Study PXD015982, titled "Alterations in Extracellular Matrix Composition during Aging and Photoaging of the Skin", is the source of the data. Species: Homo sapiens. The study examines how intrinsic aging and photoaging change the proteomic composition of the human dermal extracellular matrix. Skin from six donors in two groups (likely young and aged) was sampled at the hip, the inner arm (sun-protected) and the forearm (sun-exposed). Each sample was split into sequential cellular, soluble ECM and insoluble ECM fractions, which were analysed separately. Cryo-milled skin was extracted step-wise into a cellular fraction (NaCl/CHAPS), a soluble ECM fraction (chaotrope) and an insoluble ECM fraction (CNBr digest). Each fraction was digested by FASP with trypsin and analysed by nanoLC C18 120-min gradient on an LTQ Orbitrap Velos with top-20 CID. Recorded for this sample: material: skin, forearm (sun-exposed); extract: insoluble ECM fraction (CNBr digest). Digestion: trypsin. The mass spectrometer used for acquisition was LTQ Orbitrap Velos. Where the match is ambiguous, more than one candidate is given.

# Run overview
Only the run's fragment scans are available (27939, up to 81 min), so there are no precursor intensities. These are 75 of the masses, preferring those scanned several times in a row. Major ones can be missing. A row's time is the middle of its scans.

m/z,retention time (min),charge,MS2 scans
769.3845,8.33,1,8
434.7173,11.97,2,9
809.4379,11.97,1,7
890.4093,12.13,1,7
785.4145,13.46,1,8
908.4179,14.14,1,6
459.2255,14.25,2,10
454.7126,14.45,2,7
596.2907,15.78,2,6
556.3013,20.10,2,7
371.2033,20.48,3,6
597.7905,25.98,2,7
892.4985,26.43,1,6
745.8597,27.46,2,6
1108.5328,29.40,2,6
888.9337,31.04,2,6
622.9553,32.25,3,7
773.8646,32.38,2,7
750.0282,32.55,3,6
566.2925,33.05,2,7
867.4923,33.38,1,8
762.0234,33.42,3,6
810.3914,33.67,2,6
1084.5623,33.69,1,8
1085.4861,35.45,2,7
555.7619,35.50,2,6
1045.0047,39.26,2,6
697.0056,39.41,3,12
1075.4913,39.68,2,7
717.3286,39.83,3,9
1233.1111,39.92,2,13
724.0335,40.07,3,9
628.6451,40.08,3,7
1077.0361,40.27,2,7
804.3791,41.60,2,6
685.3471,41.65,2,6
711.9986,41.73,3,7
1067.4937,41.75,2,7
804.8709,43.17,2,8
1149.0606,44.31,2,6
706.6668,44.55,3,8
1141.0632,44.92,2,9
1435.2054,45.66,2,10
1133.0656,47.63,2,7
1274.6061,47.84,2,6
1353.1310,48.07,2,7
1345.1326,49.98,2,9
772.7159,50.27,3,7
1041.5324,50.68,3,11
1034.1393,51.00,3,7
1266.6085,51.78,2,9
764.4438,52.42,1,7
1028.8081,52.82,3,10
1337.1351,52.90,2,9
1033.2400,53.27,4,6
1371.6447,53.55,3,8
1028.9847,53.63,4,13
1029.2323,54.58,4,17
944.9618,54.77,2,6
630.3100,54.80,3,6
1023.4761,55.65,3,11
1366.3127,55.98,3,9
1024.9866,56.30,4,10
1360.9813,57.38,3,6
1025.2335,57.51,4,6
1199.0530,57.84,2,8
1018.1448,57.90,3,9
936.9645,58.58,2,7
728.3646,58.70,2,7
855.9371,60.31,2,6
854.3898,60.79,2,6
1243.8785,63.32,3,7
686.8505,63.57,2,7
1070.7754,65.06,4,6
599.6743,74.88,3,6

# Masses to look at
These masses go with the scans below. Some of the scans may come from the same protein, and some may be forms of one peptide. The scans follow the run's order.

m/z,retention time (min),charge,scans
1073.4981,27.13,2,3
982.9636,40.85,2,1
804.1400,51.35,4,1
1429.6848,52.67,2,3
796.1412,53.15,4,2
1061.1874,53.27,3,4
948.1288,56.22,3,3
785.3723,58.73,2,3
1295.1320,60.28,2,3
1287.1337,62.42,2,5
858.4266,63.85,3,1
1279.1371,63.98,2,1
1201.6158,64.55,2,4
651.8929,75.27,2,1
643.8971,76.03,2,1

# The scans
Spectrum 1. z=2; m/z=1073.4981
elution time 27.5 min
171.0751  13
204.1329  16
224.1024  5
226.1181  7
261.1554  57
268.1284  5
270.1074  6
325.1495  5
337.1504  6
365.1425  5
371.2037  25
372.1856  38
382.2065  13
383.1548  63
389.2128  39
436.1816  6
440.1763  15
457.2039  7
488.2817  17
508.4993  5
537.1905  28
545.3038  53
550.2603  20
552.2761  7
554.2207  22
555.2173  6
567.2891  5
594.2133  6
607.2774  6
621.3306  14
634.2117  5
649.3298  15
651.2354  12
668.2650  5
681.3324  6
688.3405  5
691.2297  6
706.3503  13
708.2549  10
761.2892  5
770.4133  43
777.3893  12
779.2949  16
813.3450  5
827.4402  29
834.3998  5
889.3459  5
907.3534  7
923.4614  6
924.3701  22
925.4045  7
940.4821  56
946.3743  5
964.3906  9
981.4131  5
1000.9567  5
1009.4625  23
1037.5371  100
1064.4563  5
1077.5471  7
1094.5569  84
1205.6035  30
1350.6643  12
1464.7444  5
Marked peaks: 171.0751 is internal-P(+15.99)G, 204.1329 is y(2), 224.1024 is b(3)-H2O, 226.1181 is internal-PQ, 261.1554 is y(3), 268.1284 is internal-P(+15.99)GP, 270.1074 is internal-GPD, 325.1495 is internal-GPP(+15.99)G, 371.2037 is y(4)-H2O, 372.1856 is y(4)-NH3, 382.2065 is internal-PQGV, 383.1548 is internal-P(+15.99)GPD, 389.2128 is y(4), 440.1763 is internal-P(+15.99)GPDG, 488.2817 is y(5), 545.3038 is y(6), 550.2603 is internal-PP(+15.99)GPQG, 552.2761 is internal-P(+15.99)GPQGV, 554.2207 is internal-P(+15.99)GPDGN, 555.2173 is internal-PDGNNG, 567.2891 is internal-PQGVQG, 770.4133 is y(8), 779.2949 is b(9)-NH3, 827.4402 is y(9), 907.3534 is b(11)-NH3, 923.4614 is y(10)-NH3, 924.3701 is b(11), 940.4821 is y(10), 1000.9567 is y(22)-NH3++, 1009.4625 is y(22)++, 1037.5371 is y(11), 1094.5569 is y(12), 1350.6643 is y(15)
Best match: GAP(+15.99)GPDGNNGAQGPP(+15.99)GPQGVQGGK, 65%; alternatively GAPGP(+15.99)DGNNGAQGPP(+15.99)GPQGVQGGK, 10%

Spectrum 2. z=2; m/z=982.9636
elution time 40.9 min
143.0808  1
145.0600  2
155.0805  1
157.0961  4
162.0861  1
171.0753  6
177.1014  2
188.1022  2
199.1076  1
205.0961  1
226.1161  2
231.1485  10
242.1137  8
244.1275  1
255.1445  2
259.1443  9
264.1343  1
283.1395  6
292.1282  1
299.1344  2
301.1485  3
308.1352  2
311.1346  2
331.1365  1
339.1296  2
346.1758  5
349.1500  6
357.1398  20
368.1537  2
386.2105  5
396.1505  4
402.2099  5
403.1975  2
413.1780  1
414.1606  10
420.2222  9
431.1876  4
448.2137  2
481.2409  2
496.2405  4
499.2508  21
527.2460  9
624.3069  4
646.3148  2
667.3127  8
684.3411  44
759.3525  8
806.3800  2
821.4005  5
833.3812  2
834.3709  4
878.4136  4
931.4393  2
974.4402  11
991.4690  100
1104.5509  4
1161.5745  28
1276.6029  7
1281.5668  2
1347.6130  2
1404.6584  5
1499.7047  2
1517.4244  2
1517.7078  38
Marked peaks: 143.0808 is internal-P(+15.99)G-CO, 145.0600 is internal-SG, 155.0805 is internal-GP, 157.0961 is b(2), 171.0753 is internal-P(+15.99)G, 177.1014 is internal-GF-CO, 205.0961 is internal-GF, 226.1161 is b(3)-H2O, 242.1137 is internal-P(+15.99)GA, 244.1275 is b(3), 255.1445 is y(2)-NH3, 283.1395 is b(4)-H2O, 292.1282 is internal-SGF, 299.1344 is internal-P(+15.99)GQ, 301.1485 is b(4), 308.1352 is internal-P(+15.99)GH, 357.1398 is internal-P(+15.99)GAD, 386.2105 is y(4), 413.1780 is internal-P(+15.99)GQGG, 414.1606 is internal-P(+15.99)GADG, 420.2222 is a(5), 448.2137 is b(5), 496.2405 is y(10)++, 527.2460 is internal-P(+15.99)GADGI, 667.3127 is y(7)-NH3, 684.3411 is y(7), 759.3525 is y(16)++, 821.4005 is y(8), 878.4136 is y(9), 974.4402 is b(11), 991.4690 is y(10), 1104.5509 is y(11), 1161.5745 is y(12), 1276.6029 is y(13), 1281.5668 is b(14), 1404.6584 is y(15), 1499.7047 is y(16)-H2O, 1517.7078 is y(16)
Best match: GVSGFP(+15.99)GADGIP(+15.99)GHP(+15.99)GQGGPR, 75%

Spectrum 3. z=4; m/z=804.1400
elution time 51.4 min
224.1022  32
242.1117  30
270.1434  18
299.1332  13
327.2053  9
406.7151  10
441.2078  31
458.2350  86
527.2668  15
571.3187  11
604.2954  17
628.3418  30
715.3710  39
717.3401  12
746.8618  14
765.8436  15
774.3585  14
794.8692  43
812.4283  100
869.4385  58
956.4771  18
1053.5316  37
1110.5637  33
Marked peaks: 224.1022 is b(3)-H2O, 242.1117 is b(3), 270.1434 is internal-P(+15.99)GV, 299.1332 is b(4), 406.7151 is y(8)++, 441.2078 is y(4)-NH3, 458.2350 is y(4), 527.2668 is y(11)++, 571.3187 is y(5), 628.3418 is y(6), 715.3710 is y(7), 746.8618 is y(17)-NH3++, 765.8436 is b(17)-H2O++, 812.4283 is y(8), 869.4385 is y(9), 956.4771 is y(10), 1053.5316 is y(11), 1110.5637 is y(12)
Best match: GPSGP(+15.99)P(+15.99)GPDGNKGEP(+15.99)GVVGAVGTAGPSGPSGLPGER, 15%; alternatively GPSGPP(+15.99)GP(+15.99)DGNKGEP(+15.99)GVVGAVGTAGPSGPSGLPGER, 15%

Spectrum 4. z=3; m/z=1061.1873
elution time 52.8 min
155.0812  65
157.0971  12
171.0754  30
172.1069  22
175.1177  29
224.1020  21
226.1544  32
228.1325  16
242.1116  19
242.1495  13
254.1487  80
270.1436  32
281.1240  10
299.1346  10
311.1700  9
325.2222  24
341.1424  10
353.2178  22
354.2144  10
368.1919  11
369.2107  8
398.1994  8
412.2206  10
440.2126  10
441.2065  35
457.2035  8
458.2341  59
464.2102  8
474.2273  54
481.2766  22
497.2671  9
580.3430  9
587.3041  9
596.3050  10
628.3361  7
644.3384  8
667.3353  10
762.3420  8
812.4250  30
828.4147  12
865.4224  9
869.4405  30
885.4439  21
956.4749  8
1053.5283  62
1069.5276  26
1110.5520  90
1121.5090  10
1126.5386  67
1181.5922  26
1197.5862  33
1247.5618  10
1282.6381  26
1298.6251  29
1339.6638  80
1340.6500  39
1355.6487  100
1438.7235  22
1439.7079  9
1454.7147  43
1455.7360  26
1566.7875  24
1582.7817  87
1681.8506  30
Marked peaks: 155.0812 is b(2), 175.1177 is y(1), 224.1020 is b(3)-H2O, 228.1325 is internal-VGA, 242.1116 is b(3), 270.1436 is internal-P(+15.99)GV, 281.1240 is b(4)-H2O, 299.1346 is b(4), 369.2107 is internal-P(+15.99)GVV, 398.1994 is y(8)-NH3++, 441.2065 is y(4)-NH3, 458.2341 is y(4), 464.2102 is internal-PPGPD, 497.2671 is internal-P(+15.99)GVVGA, 628.3361 is y(6), 762.3420 is b(9), 812.4250 is y(8), 869.4405 is y(9), 956.4749 is y(10), 1053.5283 is y(11), 1110.5520 is y(12), 1181.5922 is y(13), 1247.5618 is b(14), 1282.6381 is y(14), 1339.6638 is y(15), 1438.7235 is y(16), 1439.7079 is b(34)++, 1566.7875 is y(18)
Best match: GPSGPPGPDGNKGEP(+15.99)GVVGAVGTAGPSGPSGLPGER, 65%

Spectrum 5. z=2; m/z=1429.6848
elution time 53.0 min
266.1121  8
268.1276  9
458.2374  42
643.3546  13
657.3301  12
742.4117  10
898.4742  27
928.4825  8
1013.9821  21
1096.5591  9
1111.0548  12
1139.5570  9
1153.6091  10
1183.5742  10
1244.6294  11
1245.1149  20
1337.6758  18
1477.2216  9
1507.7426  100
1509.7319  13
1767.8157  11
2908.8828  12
Marked peaks: 268.1276 is internal-GPP(+15.99), 458.2374 is y(4), 643.3546 is y(6), 742.4117 is y(7), 928.4825 is y(9), 1096.5591 is y(11), 1153.6091 is y(12), 1337.6758 is y(14), 1507.7426 is y(16)
Best match: GEQGPP(+15.99)GPP(+15.99)GFQGLP(+15.99)GPSGPAGEVGKPGER, 30%

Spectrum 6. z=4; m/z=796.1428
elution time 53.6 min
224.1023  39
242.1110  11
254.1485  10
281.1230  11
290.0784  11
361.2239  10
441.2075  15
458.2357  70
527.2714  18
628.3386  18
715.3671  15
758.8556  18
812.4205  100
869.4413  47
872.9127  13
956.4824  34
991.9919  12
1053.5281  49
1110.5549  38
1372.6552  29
Marked peaks: 224.1023 is b(3)-H2O, 242.1110 is b(3), 281.1230 is b(4)-H2O, 441.2075 is y(4)-NH3, 458.2357 is y(4), 527.2714 is y(11)++, 628.3386 is y(6), 715.3671 is y(7), 758.8556 is b(17)++, 812.4205 is y(8), 869.4413 is y(9), 956.4824 is y(10), 991.9919 is b(23)-H2O++, 1053.5281 is y(11), 1110.5549 is y(12)
Best match: GPSGPPGPDGNKGEP(+15.99)GVVGAVGTAGPSGPSGLPGER, 20%; alternatively GPSGPP(+15.99)GPDGNKGEPGVVGAVGTAGPSGPSGLPGER, 20%

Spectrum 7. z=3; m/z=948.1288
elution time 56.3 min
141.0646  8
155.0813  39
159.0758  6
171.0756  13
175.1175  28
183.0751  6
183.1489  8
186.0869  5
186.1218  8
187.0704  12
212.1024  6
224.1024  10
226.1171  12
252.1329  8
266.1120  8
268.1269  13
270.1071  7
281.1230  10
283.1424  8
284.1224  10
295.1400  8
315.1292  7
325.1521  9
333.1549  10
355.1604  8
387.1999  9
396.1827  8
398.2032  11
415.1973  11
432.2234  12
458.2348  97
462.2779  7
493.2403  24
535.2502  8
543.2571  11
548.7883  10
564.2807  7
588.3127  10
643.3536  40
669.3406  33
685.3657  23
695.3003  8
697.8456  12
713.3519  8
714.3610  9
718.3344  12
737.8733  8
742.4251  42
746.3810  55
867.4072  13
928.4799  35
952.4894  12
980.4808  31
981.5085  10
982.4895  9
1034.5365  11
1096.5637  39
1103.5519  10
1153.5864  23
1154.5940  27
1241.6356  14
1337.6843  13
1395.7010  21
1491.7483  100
Marked peaks: 155.0813 is internal-GP, 159.0758 is a(2), 171.0756 is internal-P(+15.99)G, 175.1175 is y(1), 186.0869 is internal-QG, 186.1218 is internal-GK, 187.0704 is b(2), 226.1171 is internal-GPA, 252.1329 is internal-PGP, 266.1120 is internal-PGE-H2O, 268.1269 is internal-GPP(+15.99), 284.1224 is internal-PGE, 315.1292 is b(3), 333.1549 is internal-GFQ, 355.1604 is internal-PAGE, 396.1827 is internal-QGPP(+15.99), 415.1973 is internal-PP(+15.99)GF, 458.2348 is y(4), 493.2403 is internal-PGPSGP, 535.2502 is internal-PP(+15.99)GPP(+15.99)G, 543.2571 is internal-PP(+15.99)GFQ, 548.7883 is y(11)++, 643.3536 is y(6), 669.3406 is y(14)++, 697.8456 is y(15)++, 737.8733 is y(16)-NH3++, 742.4251 is y(7), 746.3810 is y(16)++, 928.4799 is y(9), 981.5085 is y(10)-H2O, 982.4895 is y(10)-NH3, 1096.5637 is y(11), 1153.5864 is y(12), 1154.5940 is y(12) isotope, 1337.6843 is y(14), 1491.7483 is y(16)
Best match: GEQGPP(+15.99)GPP(+15.99)GFQGLPGPSGPAGEVGKPGER, 30%

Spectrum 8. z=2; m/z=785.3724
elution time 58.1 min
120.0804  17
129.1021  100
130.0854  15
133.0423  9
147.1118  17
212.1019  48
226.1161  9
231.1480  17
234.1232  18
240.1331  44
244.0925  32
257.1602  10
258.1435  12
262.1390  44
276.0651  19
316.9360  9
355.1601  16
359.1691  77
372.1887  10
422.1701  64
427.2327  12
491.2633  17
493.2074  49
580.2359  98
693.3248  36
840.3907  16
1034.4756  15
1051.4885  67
Marked peaks: 120.0804 is F immonium, 129.1021 is y(1)-H2O, 130.0854 is y(1)-NH3, 133.0423 is C(cam) immonium, 147.1118 is y(1), 212.1019 is internal-PN, 240.1331 is b(2)-H2O, 244.0925 is internal-EN, 258.1435 is b(2), 262.1390 is y(2), 276.0651 is internal-C(+57.02)D, 355.1601 is b(3)-NH3, 359.1691 is internal-NFP, 372.1887 is b(3), 422.1701 is y(3), 493.2074 is y(4), 580.2359 is y(5), 693.3248 is y(6), 840.3907 is y(7), 1034.4756 is y(9)-NH3, 1051.4885 is y(9)
Best match: KENFPNFLSAC(+57.02)DK, 99%

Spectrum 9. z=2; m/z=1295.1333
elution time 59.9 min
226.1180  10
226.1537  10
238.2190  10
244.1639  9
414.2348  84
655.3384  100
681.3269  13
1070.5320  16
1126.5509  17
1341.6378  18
Marked peaks: 226.1180 is internal-GPA, 226.1537 is y(2)-H2O, 244.1639 is y(2), 414.2348 is y(4), 655.3384 is y(7), 1126.5509 is y(12), 1341.6378 is y(15)
Best match: GSDGSVGPVGPAGPIGSAGPP(+15.99)GFP(+15.99)GAP(+15.99)GPK, 35%

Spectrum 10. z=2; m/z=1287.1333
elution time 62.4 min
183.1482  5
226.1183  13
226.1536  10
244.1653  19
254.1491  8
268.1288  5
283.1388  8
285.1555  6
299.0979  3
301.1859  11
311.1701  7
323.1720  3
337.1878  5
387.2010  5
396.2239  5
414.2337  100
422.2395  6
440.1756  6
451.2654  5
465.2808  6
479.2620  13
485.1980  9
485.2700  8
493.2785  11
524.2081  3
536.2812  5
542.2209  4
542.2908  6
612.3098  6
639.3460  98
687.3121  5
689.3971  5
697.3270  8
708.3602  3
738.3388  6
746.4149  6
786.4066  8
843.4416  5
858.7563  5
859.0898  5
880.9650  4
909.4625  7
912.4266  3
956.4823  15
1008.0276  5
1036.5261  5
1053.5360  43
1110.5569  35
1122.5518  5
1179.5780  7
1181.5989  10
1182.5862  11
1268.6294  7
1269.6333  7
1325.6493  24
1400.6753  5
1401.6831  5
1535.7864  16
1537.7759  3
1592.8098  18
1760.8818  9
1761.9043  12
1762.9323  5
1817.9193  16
Marked peaks: 226.1183 is internal-GPA, 226.1536 is y(2)-H2O, 244.1653 is y(2), 254.1491 is internal-VGP, 268.1288 is internal-GPP(+15.99), 283.1388 is internal-GPAG, 299.0979 is b(4)-H2O, 301.1859 is y(3), 311.1701 is internal-GPVG, 323.1720 is internal-PAGP, 396.2239 is y(4)-H2O, 414.2337 is y(4), 422.2395 is internal-PVGPA, 479.2620 is internal-PVGPAG, 485.1980 is b(6)-H2O, 485.2700 is y(5), 493.2785 is internal-PAGPIG, 542.2209 is b(7)-H2O, 542.2908 is y(6), 639.3460 is y(7), 738.3388 is b(9)-H2O, 786.4066 is y(8), 843.4416 is y(9), 909.4625 is y(21)++, 956.4823 is y(10), 1053.5360 is y(11), 1110.5569 is y(12), 1181.5989 is y(13), 1268.6294 is y(14), 1269.6333 is y(14) isotope, 1325.6493 is y(15), 1535.7864 is y(17), 1592.8098 is y(18), 1760.8818 is y(20), 1817.9193 is y(21)
Best match: GSDGSVGPVGPAGPIGSAGPP(+15.99)GFPGAP(+15.99)GPK, 90%

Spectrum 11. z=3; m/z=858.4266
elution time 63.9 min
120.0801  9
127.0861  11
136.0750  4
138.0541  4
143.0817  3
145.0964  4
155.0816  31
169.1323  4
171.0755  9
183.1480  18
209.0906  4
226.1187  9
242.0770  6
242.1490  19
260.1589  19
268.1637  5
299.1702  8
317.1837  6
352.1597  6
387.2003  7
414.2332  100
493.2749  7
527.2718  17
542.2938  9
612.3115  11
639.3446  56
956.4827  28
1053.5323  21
Marked peaks: 120.0801 is F immonium, 127.0861 is internal-GP-CO, 143.0817 is internal-P(+15.99)G-CO, 155.0816 is internal-GP, 171.0755 is internal-P(+15.99)G, 226.1187 is internal-GPA, 242.0770 is b(3)-H2O, 242.1490 is y(2)-H2O, 260.1589 is y(2), 268.1637 is internal-GPI, 299.1702 is y(3)-H2O, 317.1837 is y(3), 414.2332 is y(4), 493.2749 is internal-PAGPIG, 527.2718 is y(11)++, 542.2938 is y(6), 639.3446 is y(7), 956.4827 is y(10), 1053.5323 is y(11)
Best match: GSDGSVGPVGPAGPIGSAGPP(+15.99)GFPGAPGP(+15.99)K, 35%

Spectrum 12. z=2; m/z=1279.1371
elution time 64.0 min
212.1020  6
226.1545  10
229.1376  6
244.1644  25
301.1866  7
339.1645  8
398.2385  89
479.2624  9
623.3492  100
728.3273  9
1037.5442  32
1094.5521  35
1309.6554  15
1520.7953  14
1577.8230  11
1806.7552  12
Marked peaks: 226.1545 is y(2)-H2O, 244.1644 is y(2), 301.1866 is y(3), 339.1645 is internal-AGPP(+15.99), 398.2385 is y(4), 479.2624 is internal-PVGPAG, 623.3492 is y(7), 1037.5442 is y(11), 1094.5521 is y(12), 1309.6554 is y(15)
Best match: GSDGSVGPVGPAGPIGSAGPP(+15.99)GFPGAPGPK, 35%

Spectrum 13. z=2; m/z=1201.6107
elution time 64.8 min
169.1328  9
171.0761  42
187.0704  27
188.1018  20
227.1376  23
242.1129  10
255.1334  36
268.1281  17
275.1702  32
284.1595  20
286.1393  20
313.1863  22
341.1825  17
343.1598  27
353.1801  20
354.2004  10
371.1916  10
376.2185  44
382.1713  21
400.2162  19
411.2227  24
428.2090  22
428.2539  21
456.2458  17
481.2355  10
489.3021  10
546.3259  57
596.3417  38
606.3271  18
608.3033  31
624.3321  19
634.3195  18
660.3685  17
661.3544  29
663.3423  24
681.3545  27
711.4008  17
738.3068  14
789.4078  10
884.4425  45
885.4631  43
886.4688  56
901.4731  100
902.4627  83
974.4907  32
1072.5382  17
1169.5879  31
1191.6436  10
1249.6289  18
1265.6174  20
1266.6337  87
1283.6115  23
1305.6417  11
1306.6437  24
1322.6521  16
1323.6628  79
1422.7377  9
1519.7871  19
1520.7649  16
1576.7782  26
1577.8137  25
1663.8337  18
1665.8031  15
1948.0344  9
Marked peaks: 171.0761 is internal-P(+15.99)G, 187.0704 is b(2), 227.1376 is internal-LP(+15.99), 242.1129 is internal-SGP, 268.1281 is b(3)-H2O, 275.1702 is y(3), 284.1595 is internal-GLP(+15.99), 286.1393 is b(3), 341.1825 is internal-GLP(+15.99)G, 343.1598 is b(4), 371.1916 is internal-P(+15.99)GLS, 376.2185 is y(4), 382.1713 is internal-PGNP(+15.99), 456.2458 is b(5), 489.3021 is y(5), 546.3259 is y(6), 608.3033 is b(7)-H2O, 660.3685 is y(7), 884.4425 is y(10)-NH3, 901.4731 is y(10), 1072.5382 is y(12), 1169.5879 is y(13), 1249.6289 is y(14)-NH3, 1266.6337 is y(14), 1305.6417 is y(15)-H2O, 1306.6437 is y(15)-NH3, 1323.6628 is y(15), 1422.7377 is y(16), 1519.7871 is y(17), 1663.8337 is y(19)
Best match: GEVGLP(+15.99)GLSGPVGPPGNP(+15.99)GANGLTGAK, 40%

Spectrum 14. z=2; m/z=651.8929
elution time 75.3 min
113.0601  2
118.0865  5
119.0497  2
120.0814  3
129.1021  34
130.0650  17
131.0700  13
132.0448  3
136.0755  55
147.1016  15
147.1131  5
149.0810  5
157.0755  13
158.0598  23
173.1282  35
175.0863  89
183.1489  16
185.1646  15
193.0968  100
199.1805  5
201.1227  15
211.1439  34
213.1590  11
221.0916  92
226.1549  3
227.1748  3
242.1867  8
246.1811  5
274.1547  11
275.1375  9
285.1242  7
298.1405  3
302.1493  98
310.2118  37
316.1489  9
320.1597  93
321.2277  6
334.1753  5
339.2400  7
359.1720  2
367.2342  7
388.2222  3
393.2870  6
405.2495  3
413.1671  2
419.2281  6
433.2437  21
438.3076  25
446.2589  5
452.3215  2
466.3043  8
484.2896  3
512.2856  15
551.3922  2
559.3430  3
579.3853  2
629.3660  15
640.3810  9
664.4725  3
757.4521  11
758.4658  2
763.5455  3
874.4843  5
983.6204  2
Marked peaks: 118.0865 is y(1), 136.0755 is Y immonium, 183.1489 is internal-PL-CO, 185.1646 is internal-VI-CO, 193.0968 is a(2), 199.1805 is internal-II-CO, 211.1439 is internal-PL, 213.1590 is internal-VI, 221.0916 is b(2), 226.1549 is internal-KP, 227.1748 is internal-II, 242.1867 is internal-IK, 302.1493 is b(3)-H2O, 310.2118 is internal-PLV, 320.1597 is b(3), 339.2400 is internal-IKP, 405.2495 is a(4), 419.2281 is y(3), 433.2437 is b(4), 438.3076 is internal-KPLV, 452.3215 is internal-IIKP, 512.2856 is internal-PLVW(+15.99), 629.3660 is y(5), 757.4521 is y(6), 983.6204 is b(9)
Best match: GYVIIKPLVW(+15.99)V, 65%

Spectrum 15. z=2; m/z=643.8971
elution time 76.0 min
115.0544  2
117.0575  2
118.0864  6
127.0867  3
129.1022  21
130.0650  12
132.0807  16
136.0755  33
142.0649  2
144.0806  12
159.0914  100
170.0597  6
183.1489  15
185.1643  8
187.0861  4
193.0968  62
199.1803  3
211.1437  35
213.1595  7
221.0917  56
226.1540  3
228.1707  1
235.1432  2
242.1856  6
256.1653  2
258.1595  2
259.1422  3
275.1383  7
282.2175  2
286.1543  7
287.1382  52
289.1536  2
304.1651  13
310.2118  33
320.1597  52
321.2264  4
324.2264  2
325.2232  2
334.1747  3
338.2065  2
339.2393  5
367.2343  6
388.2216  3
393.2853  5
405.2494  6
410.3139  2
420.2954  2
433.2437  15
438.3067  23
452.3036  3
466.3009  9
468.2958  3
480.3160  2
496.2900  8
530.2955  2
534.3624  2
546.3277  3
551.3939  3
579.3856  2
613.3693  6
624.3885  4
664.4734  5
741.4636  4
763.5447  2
Marked peaks: 118.0864 is y(1), 136.0755 is Y immonium, 159.0914 is W immonium, 183.1489 is internal-PL-CO, 185.1643 is internal-VI-CO, 193.0968 is a(2), 211.1437 is internal-PL, 213.1595 is internal-VI, 221.0917 is b(2), 226.1540 is internal-KP, 242.1856 is internal-IK, 286.1543 is y(2)-H2O, 304.1651 is y(2), 310.2118 is internal-PLV, 320.1597 is b(3), 339.2393 is internal-IKP, 405.2494 is a(4), 433.2437 is b(4), 438.3067 is internal-KPLV, 496.2900 is internal-PLVW, 546.3277 is b(5), 613.3693 is y(5), 741.4636 is y(6)
Best match: GYVIIKPLVWV, 99%

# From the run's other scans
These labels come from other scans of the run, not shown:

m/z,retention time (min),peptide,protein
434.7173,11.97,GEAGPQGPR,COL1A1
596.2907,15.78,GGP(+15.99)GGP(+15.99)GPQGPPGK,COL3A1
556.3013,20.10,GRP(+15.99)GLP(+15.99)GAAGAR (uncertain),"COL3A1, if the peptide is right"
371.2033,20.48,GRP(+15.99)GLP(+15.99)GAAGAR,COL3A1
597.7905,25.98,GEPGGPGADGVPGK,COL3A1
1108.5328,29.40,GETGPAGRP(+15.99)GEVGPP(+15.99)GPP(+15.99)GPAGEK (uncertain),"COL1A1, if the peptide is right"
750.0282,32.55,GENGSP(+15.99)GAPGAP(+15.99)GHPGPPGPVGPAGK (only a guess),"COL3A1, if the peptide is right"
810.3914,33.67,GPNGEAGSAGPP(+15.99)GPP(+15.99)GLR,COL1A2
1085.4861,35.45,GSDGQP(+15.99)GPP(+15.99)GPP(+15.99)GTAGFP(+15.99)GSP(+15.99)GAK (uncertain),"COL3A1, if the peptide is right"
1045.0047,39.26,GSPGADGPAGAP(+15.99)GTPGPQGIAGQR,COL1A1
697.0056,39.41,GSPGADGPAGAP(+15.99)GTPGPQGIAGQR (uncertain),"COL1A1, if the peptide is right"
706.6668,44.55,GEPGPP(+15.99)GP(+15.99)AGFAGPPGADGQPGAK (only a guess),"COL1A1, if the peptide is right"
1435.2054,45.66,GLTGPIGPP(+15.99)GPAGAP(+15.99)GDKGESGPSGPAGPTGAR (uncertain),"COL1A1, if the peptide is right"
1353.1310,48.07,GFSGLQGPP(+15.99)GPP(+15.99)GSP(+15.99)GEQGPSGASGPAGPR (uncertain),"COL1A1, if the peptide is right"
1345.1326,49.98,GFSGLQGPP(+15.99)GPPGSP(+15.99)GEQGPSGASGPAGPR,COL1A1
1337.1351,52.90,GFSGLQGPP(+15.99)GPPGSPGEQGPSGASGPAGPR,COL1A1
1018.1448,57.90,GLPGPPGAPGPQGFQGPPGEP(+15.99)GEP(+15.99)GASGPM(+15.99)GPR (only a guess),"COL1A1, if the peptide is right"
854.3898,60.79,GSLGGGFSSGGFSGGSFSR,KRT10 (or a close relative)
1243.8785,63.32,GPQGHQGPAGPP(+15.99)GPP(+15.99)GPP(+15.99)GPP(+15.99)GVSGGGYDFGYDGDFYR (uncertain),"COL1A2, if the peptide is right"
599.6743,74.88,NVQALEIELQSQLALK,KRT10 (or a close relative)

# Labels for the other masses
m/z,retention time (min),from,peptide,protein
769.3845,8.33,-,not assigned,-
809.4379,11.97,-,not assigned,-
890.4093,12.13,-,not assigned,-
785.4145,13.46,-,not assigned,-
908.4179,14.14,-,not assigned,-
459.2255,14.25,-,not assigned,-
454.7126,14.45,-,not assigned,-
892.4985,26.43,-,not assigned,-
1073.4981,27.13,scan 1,GAP(+15.99)GPDGNNGAQGPP(+15.99)GPQGVQGGK (uncertain),"COL1A2, if the peptide is right"
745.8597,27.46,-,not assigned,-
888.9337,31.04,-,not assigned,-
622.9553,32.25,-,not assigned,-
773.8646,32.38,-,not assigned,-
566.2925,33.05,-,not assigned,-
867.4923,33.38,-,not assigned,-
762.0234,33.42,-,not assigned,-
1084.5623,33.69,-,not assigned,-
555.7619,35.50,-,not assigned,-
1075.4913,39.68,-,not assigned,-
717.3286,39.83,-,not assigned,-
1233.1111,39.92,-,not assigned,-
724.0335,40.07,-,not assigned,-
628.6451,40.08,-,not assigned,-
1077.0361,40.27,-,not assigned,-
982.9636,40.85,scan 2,GVSGFP(+15.99)GADGIP(+15.99)GHP(+15.99)GQGGPR (uncertain),"COL4A2, if the peptide is right"
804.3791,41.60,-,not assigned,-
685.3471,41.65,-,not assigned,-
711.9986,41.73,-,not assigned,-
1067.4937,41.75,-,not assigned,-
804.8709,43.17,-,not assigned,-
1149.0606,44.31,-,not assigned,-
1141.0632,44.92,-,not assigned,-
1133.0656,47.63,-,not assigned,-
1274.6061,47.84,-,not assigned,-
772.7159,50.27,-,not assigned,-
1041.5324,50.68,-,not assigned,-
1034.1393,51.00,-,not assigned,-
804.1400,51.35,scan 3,GPSGP(+15.99)P(+15.99)GPDGNKGEP(+15.99)GVVGAVGTAGPSGPSGLPGER (only a guess),"COL1A2, if the peptide is right"
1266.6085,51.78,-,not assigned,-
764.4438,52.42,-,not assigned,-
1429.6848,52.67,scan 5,GEQGPP(+15.99)GPP(+15.99)GFQGLP(+15.99)GPSGPAGEVGKPGER (only a guess),"COL1A2, if the peptide is right"
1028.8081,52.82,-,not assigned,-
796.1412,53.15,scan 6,GPSGPPGPDGNKGEP(+15.99)GVVGAVGTAGPSGPSGLPGER (only a guess),"COL1A2, if the peptide is right"
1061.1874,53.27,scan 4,GPSGPPGPDGNKGEP(+15.99)GVVGAVGTAGPSGPSGLPGER (uncertain),"COL1A2, if the peptide is right"
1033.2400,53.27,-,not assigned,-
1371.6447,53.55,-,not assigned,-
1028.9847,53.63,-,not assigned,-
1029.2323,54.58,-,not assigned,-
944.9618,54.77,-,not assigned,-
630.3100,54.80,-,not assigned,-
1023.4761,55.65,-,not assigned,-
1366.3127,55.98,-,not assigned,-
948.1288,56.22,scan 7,GEQGPP(+15.99)GPP(+15.99)GFQGLPGPSGPAGEVGKPGER (only a guess),"COL1A2, if the peptide is right"
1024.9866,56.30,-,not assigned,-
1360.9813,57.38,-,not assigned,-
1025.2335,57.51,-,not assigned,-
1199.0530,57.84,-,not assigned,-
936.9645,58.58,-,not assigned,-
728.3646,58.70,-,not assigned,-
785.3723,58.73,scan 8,KENFPNFLSAC(+57.02)DK,S100A7 (or a close relative)
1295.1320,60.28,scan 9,GSDGSVGPVGPAGPIGSAGPP(+15.99)GFP(+15.99)GAP(+15.99)GPK (only a guess),"COL1A2, if the peptide is right"
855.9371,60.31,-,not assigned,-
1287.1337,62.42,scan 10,GSDGSVGPVGPAGPIGSAGPP(+15.99)GFPGAP(+15.99)GPK,COL1A2
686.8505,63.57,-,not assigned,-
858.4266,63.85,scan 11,GSDGSVGPVGPAGPIGSAGPP(+15.99)GFPGAPGP(+15.99)K (only a guess),"COL1A2, if the peptide is right"
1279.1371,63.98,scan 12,GSDGSVGPVGPAGPIGSAGPP(+15.99)GFPGAPGPK (only a guess),"COL1A2, if the peptide is right"
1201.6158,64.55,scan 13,GEVGLP(+15.99)GLSGPVGPPGNP(+15.99)GANGLTGAK (only a guess),"COL1A2, if the peptide is right"
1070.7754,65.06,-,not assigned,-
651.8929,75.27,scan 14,GYVIIKPLVW(+15.99)V (uncertain),"APCS, if the peptide is right"
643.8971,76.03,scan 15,GYVIIKPLVWV,APCS